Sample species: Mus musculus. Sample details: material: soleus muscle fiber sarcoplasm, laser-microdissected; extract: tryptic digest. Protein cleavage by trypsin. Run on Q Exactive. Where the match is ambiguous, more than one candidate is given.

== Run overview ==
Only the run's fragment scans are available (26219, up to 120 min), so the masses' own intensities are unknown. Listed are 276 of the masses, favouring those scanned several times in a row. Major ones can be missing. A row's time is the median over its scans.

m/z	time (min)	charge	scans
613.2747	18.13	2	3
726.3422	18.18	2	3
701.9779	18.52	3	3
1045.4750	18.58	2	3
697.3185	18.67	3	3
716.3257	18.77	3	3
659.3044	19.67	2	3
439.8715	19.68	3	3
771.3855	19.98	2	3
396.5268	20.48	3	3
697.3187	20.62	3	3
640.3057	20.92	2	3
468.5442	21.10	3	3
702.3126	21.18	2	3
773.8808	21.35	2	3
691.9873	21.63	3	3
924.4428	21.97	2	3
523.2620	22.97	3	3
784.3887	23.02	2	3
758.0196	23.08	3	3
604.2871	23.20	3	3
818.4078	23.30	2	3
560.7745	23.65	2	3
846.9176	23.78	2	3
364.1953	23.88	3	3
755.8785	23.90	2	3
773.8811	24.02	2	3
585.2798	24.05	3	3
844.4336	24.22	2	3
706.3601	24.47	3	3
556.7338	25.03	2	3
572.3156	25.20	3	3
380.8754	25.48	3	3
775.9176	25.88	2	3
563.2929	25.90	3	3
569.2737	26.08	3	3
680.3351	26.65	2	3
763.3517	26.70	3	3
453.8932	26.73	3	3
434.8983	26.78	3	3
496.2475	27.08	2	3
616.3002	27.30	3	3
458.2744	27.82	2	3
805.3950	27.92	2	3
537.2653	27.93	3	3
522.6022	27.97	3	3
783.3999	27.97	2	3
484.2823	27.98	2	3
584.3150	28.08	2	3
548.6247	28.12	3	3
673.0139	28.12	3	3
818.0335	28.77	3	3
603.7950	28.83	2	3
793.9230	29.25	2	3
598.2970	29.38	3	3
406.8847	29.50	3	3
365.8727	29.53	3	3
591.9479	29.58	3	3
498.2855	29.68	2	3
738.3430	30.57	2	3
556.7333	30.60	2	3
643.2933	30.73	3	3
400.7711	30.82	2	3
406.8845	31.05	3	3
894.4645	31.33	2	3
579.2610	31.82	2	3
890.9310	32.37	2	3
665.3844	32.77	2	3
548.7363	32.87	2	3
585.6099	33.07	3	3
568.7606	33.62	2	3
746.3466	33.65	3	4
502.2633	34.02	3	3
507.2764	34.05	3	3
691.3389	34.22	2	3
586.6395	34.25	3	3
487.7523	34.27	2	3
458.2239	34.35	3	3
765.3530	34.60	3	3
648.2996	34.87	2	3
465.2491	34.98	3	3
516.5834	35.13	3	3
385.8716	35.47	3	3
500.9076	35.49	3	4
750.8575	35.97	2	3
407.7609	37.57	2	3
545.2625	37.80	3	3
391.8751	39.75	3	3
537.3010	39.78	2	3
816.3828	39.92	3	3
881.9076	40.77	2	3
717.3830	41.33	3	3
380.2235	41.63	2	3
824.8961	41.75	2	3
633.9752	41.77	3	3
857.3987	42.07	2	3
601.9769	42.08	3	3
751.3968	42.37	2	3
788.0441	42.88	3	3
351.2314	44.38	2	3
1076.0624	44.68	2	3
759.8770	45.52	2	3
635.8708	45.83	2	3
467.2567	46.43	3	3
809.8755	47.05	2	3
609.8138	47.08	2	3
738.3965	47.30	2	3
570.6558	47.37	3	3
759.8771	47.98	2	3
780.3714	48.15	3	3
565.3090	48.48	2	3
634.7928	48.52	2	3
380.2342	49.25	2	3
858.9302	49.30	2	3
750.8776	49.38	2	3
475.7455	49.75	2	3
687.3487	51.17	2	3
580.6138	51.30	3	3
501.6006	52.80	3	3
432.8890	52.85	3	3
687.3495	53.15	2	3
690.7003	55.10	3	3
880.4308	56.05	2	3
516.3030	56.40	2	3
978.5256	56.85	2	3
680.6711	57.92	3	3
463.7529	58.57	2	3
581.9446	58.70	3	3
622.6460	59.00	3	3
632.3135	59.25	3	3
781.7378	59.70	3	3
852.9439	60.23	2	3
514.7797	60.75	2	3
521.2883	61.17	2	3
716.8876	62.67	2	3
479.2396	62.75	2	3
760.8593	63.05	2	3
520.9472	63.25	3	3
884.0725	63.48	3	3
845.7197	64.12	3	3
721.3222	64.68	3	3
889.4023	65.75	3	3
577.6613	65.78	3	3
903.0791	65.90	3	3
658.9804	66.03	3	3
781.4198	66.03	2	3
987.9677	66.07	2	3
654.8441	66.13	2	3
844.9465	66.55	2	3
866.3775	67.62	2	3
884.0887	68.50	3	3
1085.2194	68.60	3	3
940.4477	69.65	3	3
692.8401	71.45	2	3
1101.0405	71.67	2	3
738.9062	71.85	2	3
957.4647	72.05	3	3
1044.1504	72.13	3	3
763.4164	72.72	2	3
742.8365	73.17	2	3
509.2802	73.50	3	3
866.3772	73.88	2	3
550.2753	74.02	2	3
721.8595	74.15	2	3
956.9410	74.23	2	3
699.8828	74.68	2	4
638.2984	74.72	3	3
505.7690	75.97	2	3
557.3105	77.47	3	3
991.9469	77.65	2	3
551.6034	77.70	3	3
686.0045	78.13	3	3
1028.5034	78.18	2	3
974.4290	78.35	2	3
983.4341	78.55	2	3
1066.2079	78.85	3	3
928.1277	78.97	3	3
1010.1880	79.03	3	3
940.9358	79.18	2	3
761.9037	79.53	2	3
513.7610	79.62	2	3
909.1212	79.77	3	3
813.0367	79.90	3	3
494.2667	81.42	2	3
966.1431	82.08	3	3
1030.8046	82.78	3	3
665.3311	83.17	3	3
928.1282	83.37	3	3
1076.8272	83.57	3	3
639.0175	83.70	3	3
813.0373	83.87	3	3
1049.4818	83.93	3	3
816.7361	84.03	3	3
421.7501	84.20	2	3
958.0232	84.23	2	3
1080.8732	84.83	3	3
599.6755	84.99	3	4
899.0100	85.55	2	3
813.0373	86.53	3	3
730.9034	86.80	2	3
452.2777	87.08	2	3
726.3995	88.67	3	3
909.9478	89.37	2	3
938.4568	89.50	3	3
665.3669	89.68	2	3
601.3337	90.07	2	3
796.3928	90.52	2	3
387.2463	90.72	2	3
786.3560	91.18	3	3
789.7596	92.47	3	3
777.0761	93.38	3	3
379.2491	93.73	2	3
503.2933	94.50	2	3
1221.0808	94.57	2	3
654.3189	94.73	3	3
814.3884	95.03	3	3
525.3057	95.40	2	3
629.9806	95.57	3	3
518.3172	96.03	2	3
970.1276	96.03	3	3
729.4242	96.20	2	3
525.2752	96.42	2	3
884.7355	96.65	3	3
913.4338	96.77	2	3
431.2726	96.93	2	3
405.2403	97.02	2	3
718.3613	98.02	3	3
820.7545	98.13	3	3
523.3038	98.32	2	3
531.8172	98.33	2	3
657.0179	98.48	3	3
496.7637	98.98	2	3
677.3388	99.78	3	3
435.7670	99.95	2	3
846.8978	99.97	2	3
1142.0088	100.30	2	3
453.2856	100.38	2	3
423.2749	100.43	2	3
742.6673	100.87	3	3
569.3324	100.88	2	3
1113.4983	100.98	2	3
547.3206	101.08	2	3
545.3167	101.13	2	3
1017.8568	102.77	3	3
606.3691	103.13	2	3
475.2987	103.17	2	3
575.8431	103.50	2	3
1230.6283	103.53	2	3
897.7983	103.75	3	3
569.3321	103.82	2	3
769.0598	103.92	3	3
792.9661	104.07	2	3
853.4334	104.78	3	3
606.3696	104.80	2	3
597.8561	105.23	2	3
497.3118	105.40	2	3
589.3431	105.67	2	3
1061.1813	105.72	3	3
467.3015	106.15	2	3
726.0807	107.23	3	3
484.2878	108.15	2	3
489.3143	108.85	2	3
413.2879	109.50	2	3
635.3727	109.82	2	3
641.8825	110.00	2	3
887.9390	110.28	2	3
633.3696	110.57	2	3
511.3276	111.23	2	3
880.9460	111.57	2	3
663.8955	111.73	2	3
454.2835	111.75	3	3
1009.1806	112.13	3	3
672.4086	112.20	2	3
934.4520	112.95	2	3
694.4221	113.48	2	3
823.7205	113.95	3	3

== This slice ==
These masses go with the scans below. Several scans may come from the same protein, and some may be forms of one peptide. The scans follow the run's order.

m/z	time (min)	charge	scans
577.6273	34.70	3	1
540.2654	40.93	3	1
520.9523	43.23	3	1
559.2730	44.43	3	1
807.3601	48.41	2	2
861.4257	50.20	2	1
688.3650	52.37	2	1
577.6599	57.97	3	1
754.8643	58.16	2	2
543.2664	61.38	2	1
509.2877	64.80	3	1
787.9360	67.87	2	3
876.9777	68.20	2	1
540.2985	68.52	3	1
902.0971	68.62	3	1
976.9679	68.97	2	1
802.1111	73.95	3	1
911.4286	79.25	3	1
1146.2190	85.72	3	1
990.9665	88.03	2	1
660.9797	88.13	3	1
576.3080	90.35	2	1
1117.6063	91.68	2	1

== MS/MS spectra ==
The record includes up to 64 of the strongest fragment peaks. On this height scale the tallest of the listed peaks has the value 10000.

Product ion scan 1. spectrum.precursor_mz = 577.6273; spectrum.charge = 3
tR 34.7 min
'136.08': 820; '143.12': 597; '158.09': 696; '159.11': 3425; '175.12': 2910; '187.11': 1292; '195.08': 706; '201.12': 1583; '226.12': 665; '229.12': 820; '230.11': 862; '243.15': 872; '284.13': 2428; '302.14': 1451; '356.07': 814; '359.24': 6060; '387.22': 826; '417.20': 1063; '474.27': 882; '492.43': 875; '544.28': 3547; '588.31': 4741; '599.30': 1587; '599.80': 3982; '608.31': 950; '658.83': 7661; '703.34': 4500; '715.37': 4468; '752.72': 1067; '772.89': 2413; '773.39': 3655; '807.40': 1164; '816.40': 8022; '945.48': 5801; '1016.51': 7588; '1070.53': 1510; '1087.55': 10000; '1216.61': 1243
Proposed peptide: VSDLTQAANKN(deam)NDALR
Match confidence: 0.95
Close rivals: none
Peak labels:
158.09  y1-NH3
159.11  a2
175.12  y1
187.11  b2
201.12  internal-DL-CO
229.12  internal-DL
230.11  internal-TQ
243.15  internal-NK
284.13  b3-H2O
302.14  b3
359.24  y3
417.20  internal-SDLT
474.27  y4
544.28  y10 2+
588.31  y5
599.30  y11-H2O 2+
599.80  y11-NH3 2+
608.31  y11 2+
658.83  y12 2+
703.34  y6
772.89  y14 2+
773.39  y14 2+ isotope
807.40  y15-H2O 2+
816.40  y15 2+
945.48  y8
1016.51  y9
1070.53  y10-NH3
1087.55  y10

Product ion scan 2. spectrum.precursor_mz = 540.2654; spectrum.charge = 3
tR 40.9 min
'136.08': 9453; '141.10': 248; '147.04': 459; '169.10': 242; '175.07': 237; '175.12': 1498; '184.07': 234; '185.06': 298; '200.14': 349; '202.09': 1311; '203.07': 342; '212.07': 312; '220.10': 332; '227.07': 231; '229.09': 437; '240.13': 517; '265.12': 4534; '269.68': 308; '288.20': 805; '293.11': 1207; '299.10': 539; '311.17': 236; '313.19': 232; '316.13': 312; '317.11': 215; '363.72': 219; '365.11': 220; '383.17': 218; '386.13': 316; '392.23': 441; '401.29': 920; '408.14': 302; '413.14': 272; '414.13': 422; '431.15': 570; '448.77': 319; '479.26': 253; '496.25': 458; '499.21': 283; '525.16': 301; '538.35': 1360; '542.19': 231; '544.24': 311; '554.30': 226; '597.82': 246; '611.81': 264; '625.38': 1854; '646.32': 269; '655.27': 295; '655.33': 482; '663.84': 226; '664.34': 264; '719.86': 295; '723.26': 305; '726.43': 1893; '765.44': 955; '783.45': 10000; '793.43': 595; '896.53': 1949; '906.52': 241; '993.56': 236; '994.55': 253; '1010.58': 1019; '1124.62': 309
Proposed peptide: YEDSNNLGTSHLLR
Match confidence: 0.99
Close rivals: none
Peak labels:
136.08  imm Y
175.07  internal-DS-CO
175.12  y1
185.06  internal-DS-H2O
203.07  internal-DS
229.09  internal-NN
265.12  a2
269.68  y4 2+
288.20  y2
293.11  b2
299.10  internal-DSN-H2O
313.19  y5 2+
316.13  internal-SNN
317.11  internal-DSN
363.72  y6 2+
383.17  internal-GTSH
392.23  y7 2+
401.29  y3
408.14  b3
431.15  internal-DSNN
448.77  y8 2+
538.35  y4
554.30  y10-NH3 2+
597.82  y11-NH3 2+
625.38  y5
655.33  y12-NH3 2+
663.84  y12 2+
664.34  y12 2+ isotope
719.86  y13-NH3 2+
723.26  b6
726.43  y6
765.44  y7-H2O
783.45  y7
896.53  y8
993.56  y9-NH3
994.55  y9-NH3 isotope
1010.58  y9
1124.62  y10

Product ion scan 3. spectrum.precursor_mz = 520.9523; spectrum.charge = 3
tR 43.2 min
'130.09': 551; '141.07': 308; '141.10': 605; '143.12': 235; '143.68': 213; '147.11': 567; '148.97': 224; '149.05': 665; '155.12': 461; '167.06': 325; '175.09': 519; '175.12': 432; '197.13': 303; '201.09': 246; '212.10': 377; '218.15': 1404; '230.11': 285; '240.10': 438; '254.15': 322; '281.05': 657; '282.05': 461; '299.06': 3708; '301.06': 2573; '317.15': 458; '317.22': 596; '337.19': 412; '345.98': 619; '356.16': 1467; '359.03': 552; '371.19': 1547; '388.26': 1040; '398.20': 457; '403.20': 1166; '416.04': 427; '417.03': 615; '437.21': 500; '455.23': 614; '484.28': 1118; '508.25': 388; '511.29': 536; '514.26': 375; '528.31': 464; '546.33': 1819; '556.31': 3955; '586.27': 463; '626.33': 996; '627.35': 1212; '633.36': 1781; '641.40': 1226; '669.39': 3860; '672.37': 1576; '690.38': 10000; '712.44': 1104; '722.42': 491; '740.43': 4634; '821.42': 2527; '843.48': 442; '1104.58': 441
Proposed peptide: (cam)-KAEIGIAMGSGTAVAK
Match confidence: 0.65
Close rivals: none
Peak labels:
130.09  y1-NH3
147.11  y1
201.09  internal-AE
212.10  internal-GTA-H2O
218.15  y2
230.11  internal-GTA
317.15  internal-SGTA
317.22  y3
371.19  internal-AEIG
388.26  y4
528.31  y6-H2O
546.33  y6
556.31  b5
633.36  y7
641.40  a6
669.39  b6
672.37  y8-H2O
690.38  y8
712.44  a7
722.42  b7-H2O
740.43  b7
821.42  y9

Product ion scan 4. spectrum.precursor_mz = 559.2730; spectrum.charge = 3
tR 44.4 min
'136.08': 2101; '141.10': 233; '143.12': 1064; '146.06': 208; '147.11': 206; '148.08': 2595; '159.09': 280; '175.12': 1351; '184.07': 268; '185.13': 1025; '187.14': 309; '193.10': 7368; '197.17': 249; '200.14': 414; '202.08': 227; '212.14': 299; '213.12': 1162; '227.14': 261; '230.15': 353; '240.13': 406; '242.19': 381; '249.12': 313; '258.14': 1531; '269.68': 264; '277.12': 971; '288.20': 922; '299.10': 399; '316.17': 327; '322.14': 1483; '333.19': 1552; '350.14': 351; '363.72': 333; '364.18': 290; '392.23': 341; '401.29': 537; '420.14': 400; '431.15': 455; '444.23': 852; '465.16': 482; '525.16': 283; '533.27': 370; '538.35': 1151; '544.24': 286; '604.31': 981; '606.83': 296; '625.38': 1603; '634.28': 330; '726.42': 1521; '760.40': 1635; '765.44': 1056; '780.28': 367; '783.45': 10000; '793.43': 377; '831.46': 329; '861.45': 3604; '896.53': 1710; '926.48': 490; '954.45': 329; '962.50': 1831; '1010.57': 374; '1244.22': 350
Compared with scan 2, this peptide measures about 57.02 Da heavier. Recurring here: scan 2's y4 2+, y5, y6, y6 2+, y7, y7 2+, y8 and y9. Shifted by that mass: scan 2's b2 to 350.14, b3 to 465.16, b6 to 780.28.
Proposed peptide: (cam)-YEDSNNLGTSHLLR
Match confidence: 0.70
Close rivals: none
Peak labels:
136.08  imm Y
175.12  y1
184.07  internal-SN-H2O
193.10  a1
202.08  internal-SN
269.68  y4 2+
288.20  y2
322.14  a2
350.14  b2
363.72  y6 2+
392.23  y7 2+
401.29  y3
431.15  internal-DSNN
465.16  b3
538.35  y4
625.38  y5
726.42  y6
765.44  y7-H2O
780.28  b6
783.45  y7
896.53  y8
1010.57  y9

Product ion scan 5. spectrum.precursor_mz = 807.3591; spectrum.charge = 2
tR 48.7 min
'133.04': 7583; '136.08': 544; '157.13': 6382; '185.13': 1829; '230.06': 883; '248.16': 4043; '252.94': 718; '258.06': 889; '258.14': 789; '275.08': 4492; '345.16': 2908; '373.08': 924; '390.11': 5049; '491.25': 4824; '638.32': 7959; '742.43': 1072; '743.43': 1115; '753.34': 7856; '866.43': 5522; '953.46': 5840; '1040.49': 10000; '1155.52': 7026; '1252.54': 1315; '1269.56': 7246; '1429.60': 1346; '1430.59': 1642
Proposed peptide: ALC(cam)NDSSLDFNETK
Match confidence: 0.99
Close rivals: none
Peak labels:
133.04  imm C(cam)
157.13  a2
185.13  b2
248.16  y2
275.08  internal-C(cam)N
345.16  b3
390.11  internal-C(cam)ND
491.25  y4
638.32  y5
753.34  y6
866.43  y7
953.46  y8
1040.49  y9
1155.52  y10
1252.54  y11-NH3
1269.56  y11
1429.60  y12
1430.59  y12 isotope

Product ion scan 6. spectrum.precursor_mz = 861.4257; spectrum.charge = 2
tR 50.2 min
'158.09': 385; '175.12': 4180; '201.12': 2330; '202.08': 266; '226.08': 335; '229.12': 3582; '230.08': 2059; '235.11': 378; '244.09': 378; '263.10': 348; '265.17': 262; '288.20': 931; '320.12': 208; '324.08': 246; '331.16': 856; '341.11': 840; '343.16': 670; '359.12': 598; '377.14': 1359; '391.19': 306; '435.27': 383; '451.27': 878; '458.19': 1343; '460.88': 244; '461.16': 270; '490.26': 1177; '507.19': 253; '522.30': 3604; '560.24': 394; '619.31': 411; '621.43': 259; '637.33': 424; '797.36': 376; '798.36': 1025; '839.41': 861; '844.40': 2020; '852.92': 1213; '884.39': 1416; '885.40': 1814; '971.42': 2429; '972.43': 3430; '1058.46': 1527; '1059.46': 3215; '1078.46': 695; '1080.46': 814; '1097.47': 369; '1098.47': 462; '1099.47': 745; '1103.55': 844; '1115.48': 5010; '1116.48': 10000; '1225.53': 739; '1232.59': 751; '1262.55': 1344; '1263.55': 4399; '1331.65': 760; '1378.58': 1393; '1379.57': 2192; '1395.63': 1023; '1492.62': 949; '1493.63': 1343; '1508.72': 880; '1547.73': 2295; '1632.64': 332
Proposed peptide: (cam)-RIGIFSENEEVTDR
Match confidence: 0.80
Close rivals: none
Peak labels:
158.09  y1-NH3
175.12  y1
391.19  y3
490.26  y4
619.31  y5
852.92  precursor-NH3 2+
1078.46  y9
1103.55  b9
1225.53  y10
1232.59  b10
1331.65  b11
1395.63  y12
1508.72  y13
1547.73  b13

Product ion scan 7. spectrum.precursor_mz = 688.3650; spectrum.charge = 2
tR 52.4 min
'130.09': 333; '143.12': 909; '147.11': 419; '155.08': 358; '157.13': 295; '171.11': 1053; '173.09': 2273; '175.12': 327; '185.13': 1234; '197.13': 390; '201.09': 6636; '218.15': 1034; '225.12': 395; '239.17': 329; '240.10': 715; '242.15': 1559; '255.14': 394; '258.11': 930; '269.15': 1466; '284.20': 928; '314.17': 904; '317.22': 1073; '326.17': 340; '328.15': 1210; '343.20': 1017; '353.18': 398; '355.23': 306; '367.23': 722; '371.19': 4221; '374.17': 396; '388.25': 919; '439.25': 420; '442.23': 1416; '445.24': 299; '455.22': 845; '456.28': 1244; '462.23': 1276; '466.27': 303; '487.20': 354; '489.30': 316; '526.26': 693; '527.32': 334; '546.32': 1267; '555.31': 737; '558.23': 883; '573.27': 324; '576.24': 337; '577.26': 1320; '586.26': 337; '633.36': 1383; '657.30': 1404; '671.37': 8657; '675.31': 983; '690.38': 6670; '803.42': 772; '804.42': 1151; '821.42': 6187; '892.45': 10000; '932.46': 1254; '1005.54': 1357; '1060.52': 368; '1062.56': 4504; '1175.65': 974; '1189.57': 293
Proposed peptide: AEIGIAMGSGTAVAK
Match confidence: 0.99
Close rivals: none
Peak labels:
130.09  y1-NH3
143.12  internal-IG-CO
147.11  y1
171.11  internal-IG
173.09  a2
201.09  b2
218.15  y2
242.15  internal-GIA
284.20  internal-IGI
314.17  b3
317.22  y3
343.20  a4
353.18  b4-H2O
355.23  internal-IGIA
371.19  b4
388.25  y4
466.27  b5-H2O
489.30  y5
527.32  a6
546.32  y6
555.31  b6
633.36  y7
690.38  y8
821.42  y9
892.45  y10
1005.54  y11
1062.56  y12
1175.65  y13
Probable second peptide in the scan: IAEQELLDASER (2+, m/z 687.35): y1 175.12, b2 185.13, b4 442.23, y4 462.23, y5 577.26, y7 803.42, y8 932.46, y9 1060.52, y10 1189.57

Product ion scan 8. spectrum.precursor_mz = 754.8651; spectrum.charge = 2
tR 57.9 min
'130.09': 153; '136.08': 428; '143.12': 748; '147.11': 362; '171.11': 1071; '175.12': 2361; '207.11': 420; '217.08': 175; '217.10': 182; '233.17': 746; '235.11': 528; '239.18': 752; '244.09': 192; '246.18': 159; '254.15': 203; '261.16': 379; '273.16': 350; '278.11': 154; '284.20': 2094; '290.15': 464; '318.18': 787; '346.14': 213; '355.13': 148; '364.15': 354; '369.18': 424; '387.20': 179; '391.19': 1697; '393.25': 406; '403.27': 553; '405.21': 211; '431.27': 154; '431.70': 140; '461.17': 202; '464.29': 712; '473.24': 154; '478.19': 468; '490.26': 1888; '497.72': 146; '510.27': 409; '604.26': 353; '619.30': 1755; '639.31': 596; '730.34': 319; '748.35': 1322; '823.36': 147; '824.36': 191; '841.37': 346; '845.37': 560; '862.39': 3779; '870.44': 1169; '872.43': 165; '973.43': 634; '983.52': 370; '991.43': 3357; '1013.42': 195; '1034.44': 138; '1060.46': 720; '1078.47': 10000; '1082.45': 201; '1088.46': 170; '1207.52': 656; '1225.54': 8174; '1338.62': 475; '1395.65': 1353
Proposed peptide: IGIFSENEEVTDR
Match confidence: 0.99
Close rivals: none
Peak labels:
143.12  a2
171.11  b2
175.12  y1
207.11  internal-FS-CO
217.08  internal-SE
217.10  internal-FS-H2O
233.17  internal-IF-CO
235.11  internal-FS
244.09  internal-EN
261.16  internal-IF
284.20  b3
290.15  y2
318.18  internal-GIF
346.14  internal-FSE-H2O
364.15  internal-FSE
391.19  y3
403.27  a4
405.21  internal-GIFS
431.27  b4
431.70  y7 2+
473.24  y4-NH3
478.19  internal-FSEN
490.26  y4
604.26  y10-H2O 2+
619.30  y5
730.34  y6-H2O
748.35  y6
845.37  y7-NH3
862.39  y7
973.43  y8-H2O
991.43  y8
1060.46  y9-H2O
1078.47  y9
1207.52  y10-H2O
1225.54  y10
1338.62  y11
1395.65  y12

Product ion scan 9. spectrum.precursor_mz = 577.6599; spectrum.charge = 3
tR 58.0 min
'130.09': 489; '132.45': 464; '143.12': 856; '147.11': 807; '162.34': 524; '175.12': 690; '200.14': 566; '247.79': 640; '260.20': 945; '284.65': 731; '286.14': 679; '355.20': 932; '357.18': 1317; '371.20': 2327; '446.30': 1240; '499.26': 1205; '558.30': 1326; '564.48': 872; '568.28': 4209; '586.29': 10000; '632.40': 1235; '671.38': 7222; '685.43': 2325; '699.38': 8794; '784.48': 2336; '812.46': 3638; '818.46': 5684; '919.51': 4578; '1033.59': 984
Proposed peptide: RVDQSILTGESVSVIK
Match confidence: 0.99
Close rivals: none
Peak labels:
130.09  y1-NH3
147.11  y1
260.20  y2
284.65  b5-H2O 2+
371.20  b3
446.30  y4
499.26  b4
558.30  a5
568.28  b5-H2O
586.29  b5
632.40  y6
671.38  a6
699.38  b6
812.46  b7
818.46  y8
919.51  y9

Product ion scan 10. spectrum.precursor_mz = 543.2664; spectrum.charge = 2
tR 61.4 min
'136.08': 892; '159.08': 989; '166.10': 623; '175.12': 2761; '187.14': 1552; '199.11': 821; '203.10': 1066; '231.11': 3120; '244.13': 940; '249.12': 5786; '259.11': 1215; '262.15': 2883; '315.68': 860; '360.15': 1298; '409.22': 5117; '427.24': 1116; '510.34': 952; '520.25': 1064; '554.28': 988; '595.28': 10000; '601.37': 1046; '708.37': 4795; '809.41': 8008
Proposed peptide: EFTLE(cam)FSR
Match confidence: 0.90
Close rivals: none
Peak labels:
175.12  y1
249.12  a2
259.11  b2-H2O
262.15  y2
360.15  b3-H2O
409.22  y3
595.28  y4
708.37  y5
809.41  y6

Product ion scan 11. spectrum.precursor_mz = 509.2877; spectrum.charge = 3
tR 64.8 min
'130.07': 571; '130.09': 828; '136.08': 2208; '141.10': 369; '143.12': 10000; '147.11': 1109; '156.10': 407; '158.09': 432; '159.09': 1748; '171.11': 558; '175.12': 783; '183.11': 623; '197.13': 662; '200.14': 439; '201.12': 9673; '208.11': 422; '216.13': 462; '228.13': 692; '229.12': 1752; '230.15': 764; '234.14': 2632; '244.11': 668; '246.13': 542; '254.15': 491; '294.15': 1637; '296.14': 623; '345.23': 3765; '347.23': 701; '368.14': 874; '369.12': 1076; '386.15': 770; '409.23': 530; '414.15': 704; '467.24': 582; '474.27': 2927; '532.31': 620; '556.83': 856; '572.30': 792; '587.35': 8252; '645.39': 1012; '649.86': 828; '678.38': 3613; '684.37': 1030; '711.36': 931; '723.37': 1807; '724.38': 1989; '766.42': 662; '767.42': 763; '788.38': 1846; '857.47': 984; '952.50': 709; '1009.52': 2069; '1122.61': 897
Proposed peptide: (cam)-LGWVRPDLGQLSK
Match confidence: 0.90
Close rivals: none
Peak labels:
130.09  y1-NH3
143.12  a1
147.11  y1
159.09  imm W
171.11  b1
200.14  a2
216.13  y2-H2O
228.13  b2
234.14  y2
347.23  y3
532.31  y5
556.83  y10 2+
645.39  y6
649.86  y11 2+
678.38  y12 2+
857.47  y8

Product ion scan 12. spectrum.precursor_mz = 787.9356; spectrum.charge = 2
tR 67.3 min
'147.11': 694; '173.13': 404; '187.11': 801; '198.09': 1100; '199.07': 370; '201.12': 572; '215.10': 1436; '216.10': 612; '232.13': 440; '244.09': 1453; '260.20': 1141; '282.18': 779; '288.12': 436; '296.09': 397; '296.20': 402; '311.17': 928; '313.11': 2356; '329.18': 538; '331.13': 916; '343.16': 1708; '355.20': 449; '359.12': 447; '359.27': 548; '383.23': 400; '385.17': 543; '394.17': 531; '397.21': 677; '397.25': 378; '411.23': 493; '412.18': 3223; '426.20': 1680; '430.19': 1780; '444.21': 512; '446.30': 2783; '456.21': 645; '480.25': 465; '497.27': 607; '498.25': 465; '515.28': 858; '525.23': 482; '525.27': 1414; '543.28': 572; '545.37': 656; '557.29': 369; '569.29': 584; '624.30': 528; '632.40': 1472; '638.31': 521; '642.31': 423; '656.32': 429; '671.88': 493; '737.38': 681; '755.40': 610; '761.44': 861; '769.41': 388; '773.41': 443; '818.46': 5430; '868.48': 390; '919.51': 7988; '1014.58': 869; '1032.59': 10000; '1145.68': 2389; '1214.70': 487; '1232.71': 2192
Against scan 9, this peptide measures about 156.10 Da lighter. The peaks in common include scan 9's y1, y2, y4, y6, y8 and y9. Moved by the same mass: that scan's b3 to 215.10 (b2 here), b4 to 343.16 (b3 here), b5 to 430.19 (b4 here), b6 to 543.28 (b5 here).
Proposed peptide: VDQSILTGESVSVIK
Match confidence: 0.99
Close rivals: none
Peak labels:
147.11  y1
173.13  internal-SI-CO
187.11  a2
198.09  internal-QS-H2O
201.12  internal-SI
215.10  b2
216.10  internal-QS
244.09  internal-DQ
260.20  y2
288.12  internal-TGE
311.17  internal-QSI-H2O
313.11  internal-DQS-H2O
329.18  internal-QSI
331.13  internal-DQS
343.16  b3
359.27  y3
412.18  b4-H2O
430.19  b4
444.21  internal-DQSI
446.30  y4
515.28  a5
525.27  b5-H2O
543.28  b5
545.37  y5
632.40  y6
671.88  y13-H2O 2+
761.44  y7
818.46  y8
919.51  y9
1014.58  y10-H2O
1032.59  y10
1145.68  y11
1214.70  y12-H2O
1232.71  y12

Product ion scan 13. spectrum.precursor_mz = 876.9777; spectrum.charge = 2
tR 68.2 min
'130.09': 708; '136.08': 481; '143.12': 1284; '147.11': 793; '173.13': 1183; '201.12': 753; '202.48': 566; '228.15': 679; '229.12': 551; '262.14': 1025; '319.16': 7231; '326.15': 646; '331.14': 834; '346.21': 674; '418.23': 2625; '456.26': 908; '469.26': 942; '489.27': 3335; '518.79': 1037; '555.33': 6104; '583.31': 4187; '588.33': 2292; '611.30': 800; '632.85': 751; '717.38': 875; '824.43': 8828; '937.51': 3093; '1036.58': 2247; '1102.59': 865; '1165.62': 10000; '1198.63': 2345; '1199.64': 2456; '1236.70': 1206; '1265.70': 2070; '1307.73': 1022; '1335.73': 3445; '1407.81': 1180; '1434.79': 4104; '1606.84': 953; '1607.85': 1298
Proposed peptide: ARDIVPGDIVEVAVGDK
Match confidence: 0.99
Close rivals: none
Peak labels:
130.09  y1-NH3
147.11  y1
201.12  internal-DI-CO
228.15  b2
229.12  internal-DI
262.14  y2
319.16  y3
326.15  b3-NH3
418.23  y4
456.26  b4
469.26  b9 2+
489.27  y5
518.79  b10 2+
555.33  b5
583.31  b11 2+
588.33  y6
611.30  internal-PGDIVE
632.85  b12 2+
717.38  y7
824.43  b8
937.51  b9
1036.58  b10
1165.62  b11
1198.63  y12
1199.64  y12 isotope
1307.73  a13
1335.73  b13
1434.79  b14
1606.84  b16
1607.85  b16 isotope

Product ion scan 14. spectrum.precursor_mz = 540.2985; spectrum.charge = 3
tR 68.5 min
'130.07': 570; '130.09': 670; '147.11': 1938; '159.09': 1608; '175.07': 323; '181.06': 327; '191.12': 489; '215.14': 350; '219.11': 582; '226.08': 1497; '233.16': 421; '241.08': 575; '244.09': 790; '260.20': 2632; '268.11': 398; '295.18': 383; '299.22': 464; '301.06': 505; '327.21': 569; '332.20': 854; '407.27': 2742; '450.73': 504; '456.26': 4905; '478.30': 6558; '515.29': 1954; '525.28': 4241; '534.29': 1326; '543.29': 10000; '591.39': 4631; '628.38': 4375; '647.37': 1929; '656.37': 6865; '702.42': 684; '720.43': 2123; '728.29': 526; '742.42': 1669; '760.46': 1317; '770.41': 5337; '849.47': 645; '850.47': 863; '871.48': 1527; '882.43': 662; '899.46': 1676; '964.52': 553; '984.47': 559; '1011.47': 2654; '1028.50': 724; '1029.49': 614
Proposed peptide: (cam)-RIESLNEEIAFLK
Match confidence: 0.75
Close rivals: none
Peak labels:
130.09  y1-NH3
147.11  y1
191.12  internal-AF-CO
219.11  internal-AF
226.08  internal-NE-H2O
244.09  internal-NE
260.20  y2
299.22  a2
327.21  b2
332.20  internal-IAF
407.27  y3
456.26  b3
478.30  y4
515.29  a4
525.28  b4-H2O
534.29  precursor-H2O 3+
543.29  b4
591.39  y5
628.38  a5
656.37  b5
702.42  y6-H2O
720.43  y6
742.42  a6
770.41  b6
849.47  y7
882.43  b7-NH3
899.46  b7
1011.47  b8-NH3
1028.50  b8

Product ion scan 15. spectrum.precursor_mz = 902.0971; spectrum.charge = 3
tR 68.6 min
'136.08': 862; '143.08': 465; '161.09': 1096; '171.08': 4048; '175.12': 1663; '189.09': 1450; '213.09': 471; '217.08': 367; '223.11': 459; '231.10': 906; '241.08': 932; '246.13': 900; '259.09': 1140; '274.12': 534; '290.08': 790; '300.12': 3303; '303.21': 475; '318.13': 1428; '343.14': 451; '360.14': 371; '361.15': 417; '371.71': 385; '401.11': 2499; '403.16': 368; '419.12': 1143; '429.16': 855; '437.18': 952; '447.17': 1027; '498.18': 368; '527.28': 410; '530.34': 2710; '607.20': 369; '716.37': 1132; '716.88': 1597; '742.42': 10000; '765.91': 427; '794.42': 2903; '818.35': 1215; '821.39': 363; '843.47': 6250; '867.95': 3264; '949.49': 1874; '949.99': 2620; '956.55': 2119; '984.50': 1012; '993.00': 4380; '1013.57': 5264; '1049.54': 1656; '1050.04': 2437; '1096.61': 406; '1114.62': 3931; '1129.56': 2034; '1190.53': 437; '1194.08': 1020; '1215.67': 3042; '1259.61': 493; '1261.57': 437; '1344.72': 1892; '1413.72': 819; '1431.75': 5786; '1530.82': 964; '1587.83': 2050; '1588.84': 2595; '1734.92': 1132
Proposed peptide: STEEC(cam)LSYFGVSETTGLTPDQVKR
Match confidence: 0.99
Close rivals: none
Peak labels:
136.08  imm Y
161.09  a2
171.08  b2-H2O
175.12  y1
189.09  b2
213.09  internal-PD
217.08  internal-SE
231.10  internal-TE
241.08  internal-EE-H2O
246.13  internal-C(cam)L-CO
259.09  internal-EE
274.12  internal-C(cam)L
290.08  internal-EC(cam)
300.12  b3-H2O
303.21  y2
318.13  b3
343.14  internal-C(cam)LS-H2O
360.14  internal-TEE
361.15  internal-C(cam)LS
371.71  y6 2+
401.11  internal-EEC(cam)-H2O
403.16  internal-EC(cam)L
419.12  internal-EEC(cam)
429.16  b4-H2O
447.17  b4
530.34  y4
607.20  b5
716.37  y13 2+
716.88  y13 2+ isotope
742.42  y6
765.91  y14 2+
794.42  y15 2+
843.47  y7
867.95  y16 2+
949.49  y17 2+
949.99  y17 2+ isotope
956.55  y8
993.00  y18 2+
1013.57  y9
1049.54  y19 2+
1050.04  y19 2+ isotope
1096.61  y10-H2O
1114.62  y10
1129.56  y20 2+
1194.08  y21 2+
1215.67  y11
1344.72  y12
1431.75  y13
1530.82  y14
1587.83  y15
1588.84  y15 isotope
1734.92  y16

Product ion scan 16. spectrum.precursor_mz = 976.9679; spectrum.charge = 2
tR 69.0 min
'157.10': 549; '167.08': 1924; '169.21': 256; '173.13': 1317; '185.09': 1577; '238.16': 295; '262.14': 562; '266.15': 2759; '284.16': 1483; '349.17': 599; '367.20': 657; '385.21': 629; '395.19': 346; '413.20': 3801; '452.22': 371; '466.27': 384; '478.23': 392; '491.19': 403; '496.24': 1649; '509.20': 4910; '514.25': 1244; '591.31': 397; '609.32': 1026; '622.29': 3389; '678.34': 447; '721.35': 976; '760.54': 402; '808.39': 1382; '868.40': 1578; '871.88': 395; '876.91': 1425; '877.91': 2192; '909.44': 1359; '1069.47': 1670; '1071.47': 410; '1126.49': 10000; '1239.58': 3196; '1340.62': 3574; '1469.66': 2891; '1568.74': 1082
Proposed peptide: SLPSVETLGC(cam)TSVIC(cam)SDK
Match confidence: 0.99
Close rivals: none
Peak labels:
157.10  internal-PS-CO
167.08  internal-PS-H2O
173.13  a2
185.09  internal-PS
262.14  y2
266.15  internal-PSV-H2O
284.16  internal-PSV
349.17  y3
367.20  b4-H2O
385.21  b4
413.20  internal-PSVE
466.27  b5-H2O
491.19  y4-H2O
509.20  y4
514.25  internal-PSVET
622.29  y5
721.35  y6
808.39  y7
868.40  y16-NH3 2+
876.91  y16 2+
909.44  y8
1069.47  y9
1126.49  y10
1239.58  y11
1340.62  y12
1469.66  y13
1568.74  y14

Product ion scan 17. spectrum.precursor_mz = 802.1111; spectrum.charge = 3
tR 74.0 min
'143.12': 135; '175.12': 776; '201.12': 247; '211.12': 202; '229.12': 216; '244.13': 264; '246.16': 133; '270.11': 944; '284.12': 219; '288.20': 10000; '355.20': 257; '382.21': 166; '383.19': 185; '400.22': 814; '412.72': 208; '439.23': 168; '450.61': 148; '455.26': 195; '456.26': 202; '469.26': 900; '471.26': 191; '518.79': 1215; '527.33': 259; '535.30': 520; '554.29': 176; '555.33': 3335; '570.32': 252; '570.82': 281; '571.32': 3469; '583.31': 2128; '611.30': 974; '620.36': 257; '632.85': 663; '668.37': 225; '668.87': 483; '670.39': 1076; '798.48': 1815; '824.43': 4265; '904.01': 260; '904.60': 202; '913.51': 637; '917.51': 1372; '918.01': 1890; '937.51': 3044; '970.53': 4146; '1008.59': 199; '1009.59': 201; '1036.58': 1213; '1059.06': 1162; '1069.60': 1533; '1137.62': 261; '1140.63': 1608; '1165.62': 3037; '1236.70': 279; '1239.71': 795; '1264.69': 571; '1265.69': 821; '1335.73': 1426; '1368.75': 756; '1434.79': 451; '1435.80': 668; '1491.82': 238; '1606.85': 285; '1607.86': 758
Proposed peptide: ARDIVPGDIVEVAVGDKVPADIR
Match confidence: 0.50
Close rivals: ARDIVPGDIVEVAVGDKVPADLR (0.50)
I/L variants: identical fragment masses.
Peak labels for the leading candidate:
175.12  y1
201.12  internal-DI-CO
211.12  b2-NH3
229.12  internal-DI
244.13  internal-DK
270.11  internal-PGD
284.12  internal-PAD
288.20  y2
383.19  internal-PGDI
400.22  internal-VGDK
412.72  b8 2+
439.23  b4-NH3
456.26  b4
469.26  b9 2+
518.79  b10 2+
527.33  a5
535.30  y10 2+
554.29  y5-NH3
555.33  b5
570.82  y11 2+
571.32  y5
583.31  b11 2+
611.30  internal-PGDIVE
620.36  y12 2+
632.85  b12 2+
668.37  b13 2+
670.39  y6
798.48  y7
824.43  b8
913.51  y8
917.51  b18 2+
918.01  b18 2+ isotope
937.51  b9
970.53  y9
1008.59  a10
1009.59  a10 isotope
1036.58  b10
1059.06  b21 2+
1069.60  y10
1137.62  a11
1140.63  y11
1165.62  b11
1236.70  a12
1239.71  y12
1264.69  b12
1265.69  b12 isotope
1335.73  b13
1368.75  y13
1434.79  b14
1435.80  b14 isotope
1491.82  b15
1606.85  b16

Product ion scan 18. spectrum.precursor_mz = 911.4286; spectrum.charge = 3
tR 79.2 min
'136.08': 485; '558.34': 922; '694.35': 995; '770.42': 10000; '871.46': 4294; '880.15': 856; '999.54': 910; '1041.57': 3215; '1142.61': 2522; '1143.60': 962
Proposed peptide: STEEC(cam)LSYFGVSETTGLTPDQVK(fo)R
Match confidence: 0.40
Close rivals: none
Peak labels:
136.08  imm Y
558.34  y4
770.42  y6
871.46  y7
1041.57  y9
1142.61  y10

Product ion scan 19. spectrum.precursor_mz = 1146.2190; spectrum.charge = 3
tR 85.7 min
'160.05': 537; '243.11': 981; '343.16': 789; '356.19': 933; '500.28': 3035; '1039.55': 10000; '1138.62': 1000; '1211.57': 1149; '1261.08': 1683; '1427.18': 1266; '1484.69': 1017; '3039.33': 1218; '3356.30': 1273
Proposed peptide: IGAGGIDGYLVEYC(cam)LEGSEEWVPANKEPVER
Match confidence: 0.60
Close rivals: none
Peak labels:
243.11  internal-GAGG
343.16  internal-GGID
356.19  b5
500.28  y4
1039.55  y9
1138.62  y10
1427.18  y24 2+
1484.69  y25 2+

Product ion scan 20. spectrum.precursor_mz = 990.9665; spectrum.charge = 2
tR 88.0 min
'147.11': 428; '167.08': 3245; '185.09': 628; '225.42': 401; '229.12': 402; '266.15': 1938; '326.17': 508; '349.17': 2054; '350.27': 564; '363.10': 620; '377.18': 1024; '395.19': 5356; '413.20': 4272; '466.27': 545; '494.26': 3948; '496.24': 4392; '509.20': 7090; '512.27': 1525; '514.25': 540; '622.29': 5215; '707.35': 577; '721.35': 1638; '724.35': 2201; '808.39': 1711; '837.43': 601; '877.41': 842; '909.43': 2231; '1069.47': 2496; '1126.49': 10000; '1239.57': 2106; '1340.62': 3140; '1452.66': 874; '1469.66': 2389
Compared with scan 16, the neutral mass is about 28.00 Da heavier. Shared peaks include scan 16's y6, y7, y8, y9, y10, y11, y12 and y13. Shifted by that mass: scan 16's b4 to 413.20.
Proposed peptide: (fo)-SLPSVETLGC(cam)TSVIC(cam)SDK
Match confidence: 0.85
Close rivals: none
Peak labels:
147.11  y1
167.08  internal-PS-H2O
185.09  internal-PS
229.12  b2
326.17  b3
349.17  y3
363.10  internal-C(cam)SD
395.19  b4-H2O
413.20  b4
494.26  b5-H2O
509.20  y4
512.27  b5
514.25  internal-PSVET
622.29  y5
721.35  y6
724.35  b7-H2O
808.39  y7
837.43  b8-H2O
909.43  y8
1069.47  y9
1126.49  y10
1239.57  y11
1340.62  y12
1469.66  y13

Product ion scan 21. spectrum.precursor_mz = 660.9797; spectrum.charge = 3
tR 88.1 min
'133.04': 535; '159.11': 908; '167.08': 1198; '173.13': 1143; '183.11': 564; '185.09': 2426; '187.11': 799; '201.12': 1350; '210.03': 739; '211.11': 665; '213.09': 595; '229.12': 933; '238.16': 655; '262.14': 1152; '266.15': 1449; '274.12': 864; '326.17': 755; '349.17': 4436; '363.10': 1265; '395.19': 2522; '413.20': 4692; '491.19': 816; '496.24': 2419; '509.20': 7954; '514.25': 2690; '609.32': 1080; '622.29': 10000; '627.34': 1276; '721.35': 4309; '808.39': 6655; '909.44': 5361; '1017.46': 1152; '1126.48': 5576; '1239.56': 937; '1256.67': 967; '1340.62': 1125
Same neutral mass as scan 20, at another charge and at about the same time. Recurring here: scan 20's y4, y5, y6, y7, y8, y10, y11 and y12.
Proposed peptide: (fo)-SLPSVETLGC(cam)TSVIC(cam)SDK
Match confidence: 0.80
Close rivals: none
Peak labels:
133.04  imm C(cam)
159.11  internal-SV-CO
167.08  internal-PS-H2O
185.09  internal-PS
187.11  internal-SV
201.12  a2
211.11  b2-H2O
229.12  b2
262.14  y2
274.12  internal-IC(cam)
326.17  b3
349.17  y3
363.10  internal-C(cam)SD
395.19  b4-H2O
413.20  b4
491.19  y4-H2O
509.20  y4
514.25  internal-PSVET
622.29  y5
627.34  internal-PSVETL
721.35  y6
808.39  y7
909.44  y8
1126.48  y10
1239.56  y11
1340.62  y12

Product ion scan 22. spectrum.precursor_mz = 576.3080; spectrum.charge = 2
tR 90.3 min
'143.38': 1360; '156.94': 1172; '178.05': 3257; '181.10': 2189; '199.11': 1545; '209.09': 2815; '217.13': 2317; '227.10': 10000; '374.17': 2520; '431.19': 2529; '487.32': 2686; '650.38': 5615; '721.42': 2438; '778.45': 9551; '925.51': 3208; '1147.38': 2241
Proposed peptide: (fo)-TPFGAYGGLLK
Match confidence: 0.90
Close rivals: none
Peak labels:
199.11  a2
209.09  b2-H2O
227.10  b2
374.17  b3
431.19  b4
487.32  y5
650.38  y6
721.42  y7
778.45  y8
925.51  y9

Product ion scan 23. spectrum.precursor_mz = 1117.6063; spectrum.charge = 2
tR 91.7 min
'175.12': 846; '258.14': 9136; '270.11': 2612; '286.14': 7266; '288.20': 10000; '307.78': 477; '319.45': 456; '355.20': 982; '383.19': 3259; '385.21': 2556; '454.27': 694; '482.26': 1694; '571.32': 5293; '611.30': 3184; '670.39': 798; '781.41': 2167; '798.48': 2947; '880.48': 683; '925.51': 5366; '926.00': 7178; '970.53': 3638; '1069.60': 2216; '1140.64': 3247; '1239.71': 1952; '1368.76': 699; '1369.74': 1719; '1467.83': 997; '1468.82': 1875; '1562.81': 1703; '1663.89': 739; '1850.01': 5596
Proposed peptide: (cam)-DIVPGDIVEVAVGDKVPADIR
Match confidence: 0.35
Close rivals: (cam)-DIVPGDIVEVAVGDKVPADLR (0.35); D(cam)IVPGDIVEVAVGDKVPADIR (0.05)
Peak labels for the leading candidate:
175.12  y1
258.14  a2
270.11  internal-PGD
286.14  b2
288.20  y2
383.19  internal-PGDI
385.21  b3
454.27  a4
482.26  b4
571.32  y5
611.30  internal-PGDIVE
670.39  y6
798.48  y7
925.51  y18 2+
926.00  y18 2+ isotope
970.53  y9
1069.60  y10
1140.64  y11
1239.71  y12
1368.76  y13
1467.83  y14
1663.89  b16
1850.01  y18

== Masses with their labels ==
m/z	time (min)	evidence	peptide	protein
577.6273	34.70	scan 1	VSDLTQAANKN(deam)NDALR	Des
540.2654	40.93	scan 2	YEDSNNLGTSHLLR	Uqcrc2
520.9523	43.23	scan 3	(cam)-KAEIGIAMGSGTAVAK (uncertain)	Atp2a1 (or a close relative), if the peptide is right
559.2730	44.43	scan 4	(cam)-YEDSNNLGTSHLLR (uncertain)	Uqcrc2, if the peptide is right
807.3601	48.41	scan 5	ALC(cam)NDSSLDFNETK	Atp2a1
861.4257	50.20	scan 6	(cam)-RIGIFSENEEVTDR (uncertain)	Atp2a1, if the peptide is right
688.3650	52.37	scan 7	AEIGIAMGSGTAVAK	Atp2a1 (or a close relative)
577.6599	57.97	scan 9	RVDQSILTGESVSVIK	Atp2a1 (or a close relative)
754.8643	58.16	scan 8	IGIFSENEEVTDR	Atp2a1
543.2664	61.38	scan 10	EFTLE(cam)FSR	Atp2a1 (or a close relative)
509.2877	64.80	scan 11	(cam)-LGWVRPDLGQLSK	Ndufa8
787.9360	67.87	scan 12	VDQSILTGESVSVIK	Atp2a1 (or a close relative)
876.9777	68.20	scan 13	ARDIVPGDIVEVAVGDK	Atp2a1 (or a close relative)
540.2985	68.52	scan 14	(cam)-RIESLNEEIAFLK (uncertain)	Des, if the peptide is right
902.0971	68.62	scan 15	STEEC(cam)LSYFGVSETTGLTPDQVKR	Atp2a1
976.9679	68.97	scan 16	SLPSVETLGC(cam)TSVIC(cam)SDK	Atp2a1 (or a close relative)
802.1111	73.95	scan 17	ARDIVPGDIVEVAVGDKVPADIR (I or L uncertain)	Atp2a1 (or a close relative)
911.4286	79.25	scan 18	STEEC(cam)LSYFGVSETTGLTPDQVK(fo)R (only a guess)	Atp2a1, if the peptide is right
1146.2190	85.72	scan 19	IGAGGIDGYLVEYC(cam)LEGSEEWVPANKEPVER (uncertain)	Mybpc2, if the peptide is right
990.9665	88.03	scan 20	(fo)-SLPSVETLGC(cam)TSVIC(cam)SDK	Atp2a1 (or a close relative)
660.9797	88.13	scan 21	(fo)-SLPSVETLGC(cam)TSVIC(cam)SDK (uncertain)	Atp2a1 (or a close relative), if the peptide is right
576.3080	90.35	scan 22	(fo)-TPFGAYGGLLK	Acaa2
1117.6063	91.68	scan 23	(cam)-DIVPGDIVEVAVGDKVPADIR (only a guess)	Atp2a1 (or a close relative), if the peptide is right

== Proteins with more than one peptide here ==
- Scans 5, 7, 8, 9, 10, 12, 13, 15, 16, 17 and 20: 10 peptides of Sarcoplasmic/endoplasmic reticulum calcium ATPase 1 (Atp2a1, Q8R429). These scans cover residues 8-31, 142-164, 174-189, 335-352, 418-431, 482-489, 639-651 and 714-728 of its 994 residues. 7 of the peptides could also come from a close relative. Scans 3, 6, 18, 21 and 23 may belong here too.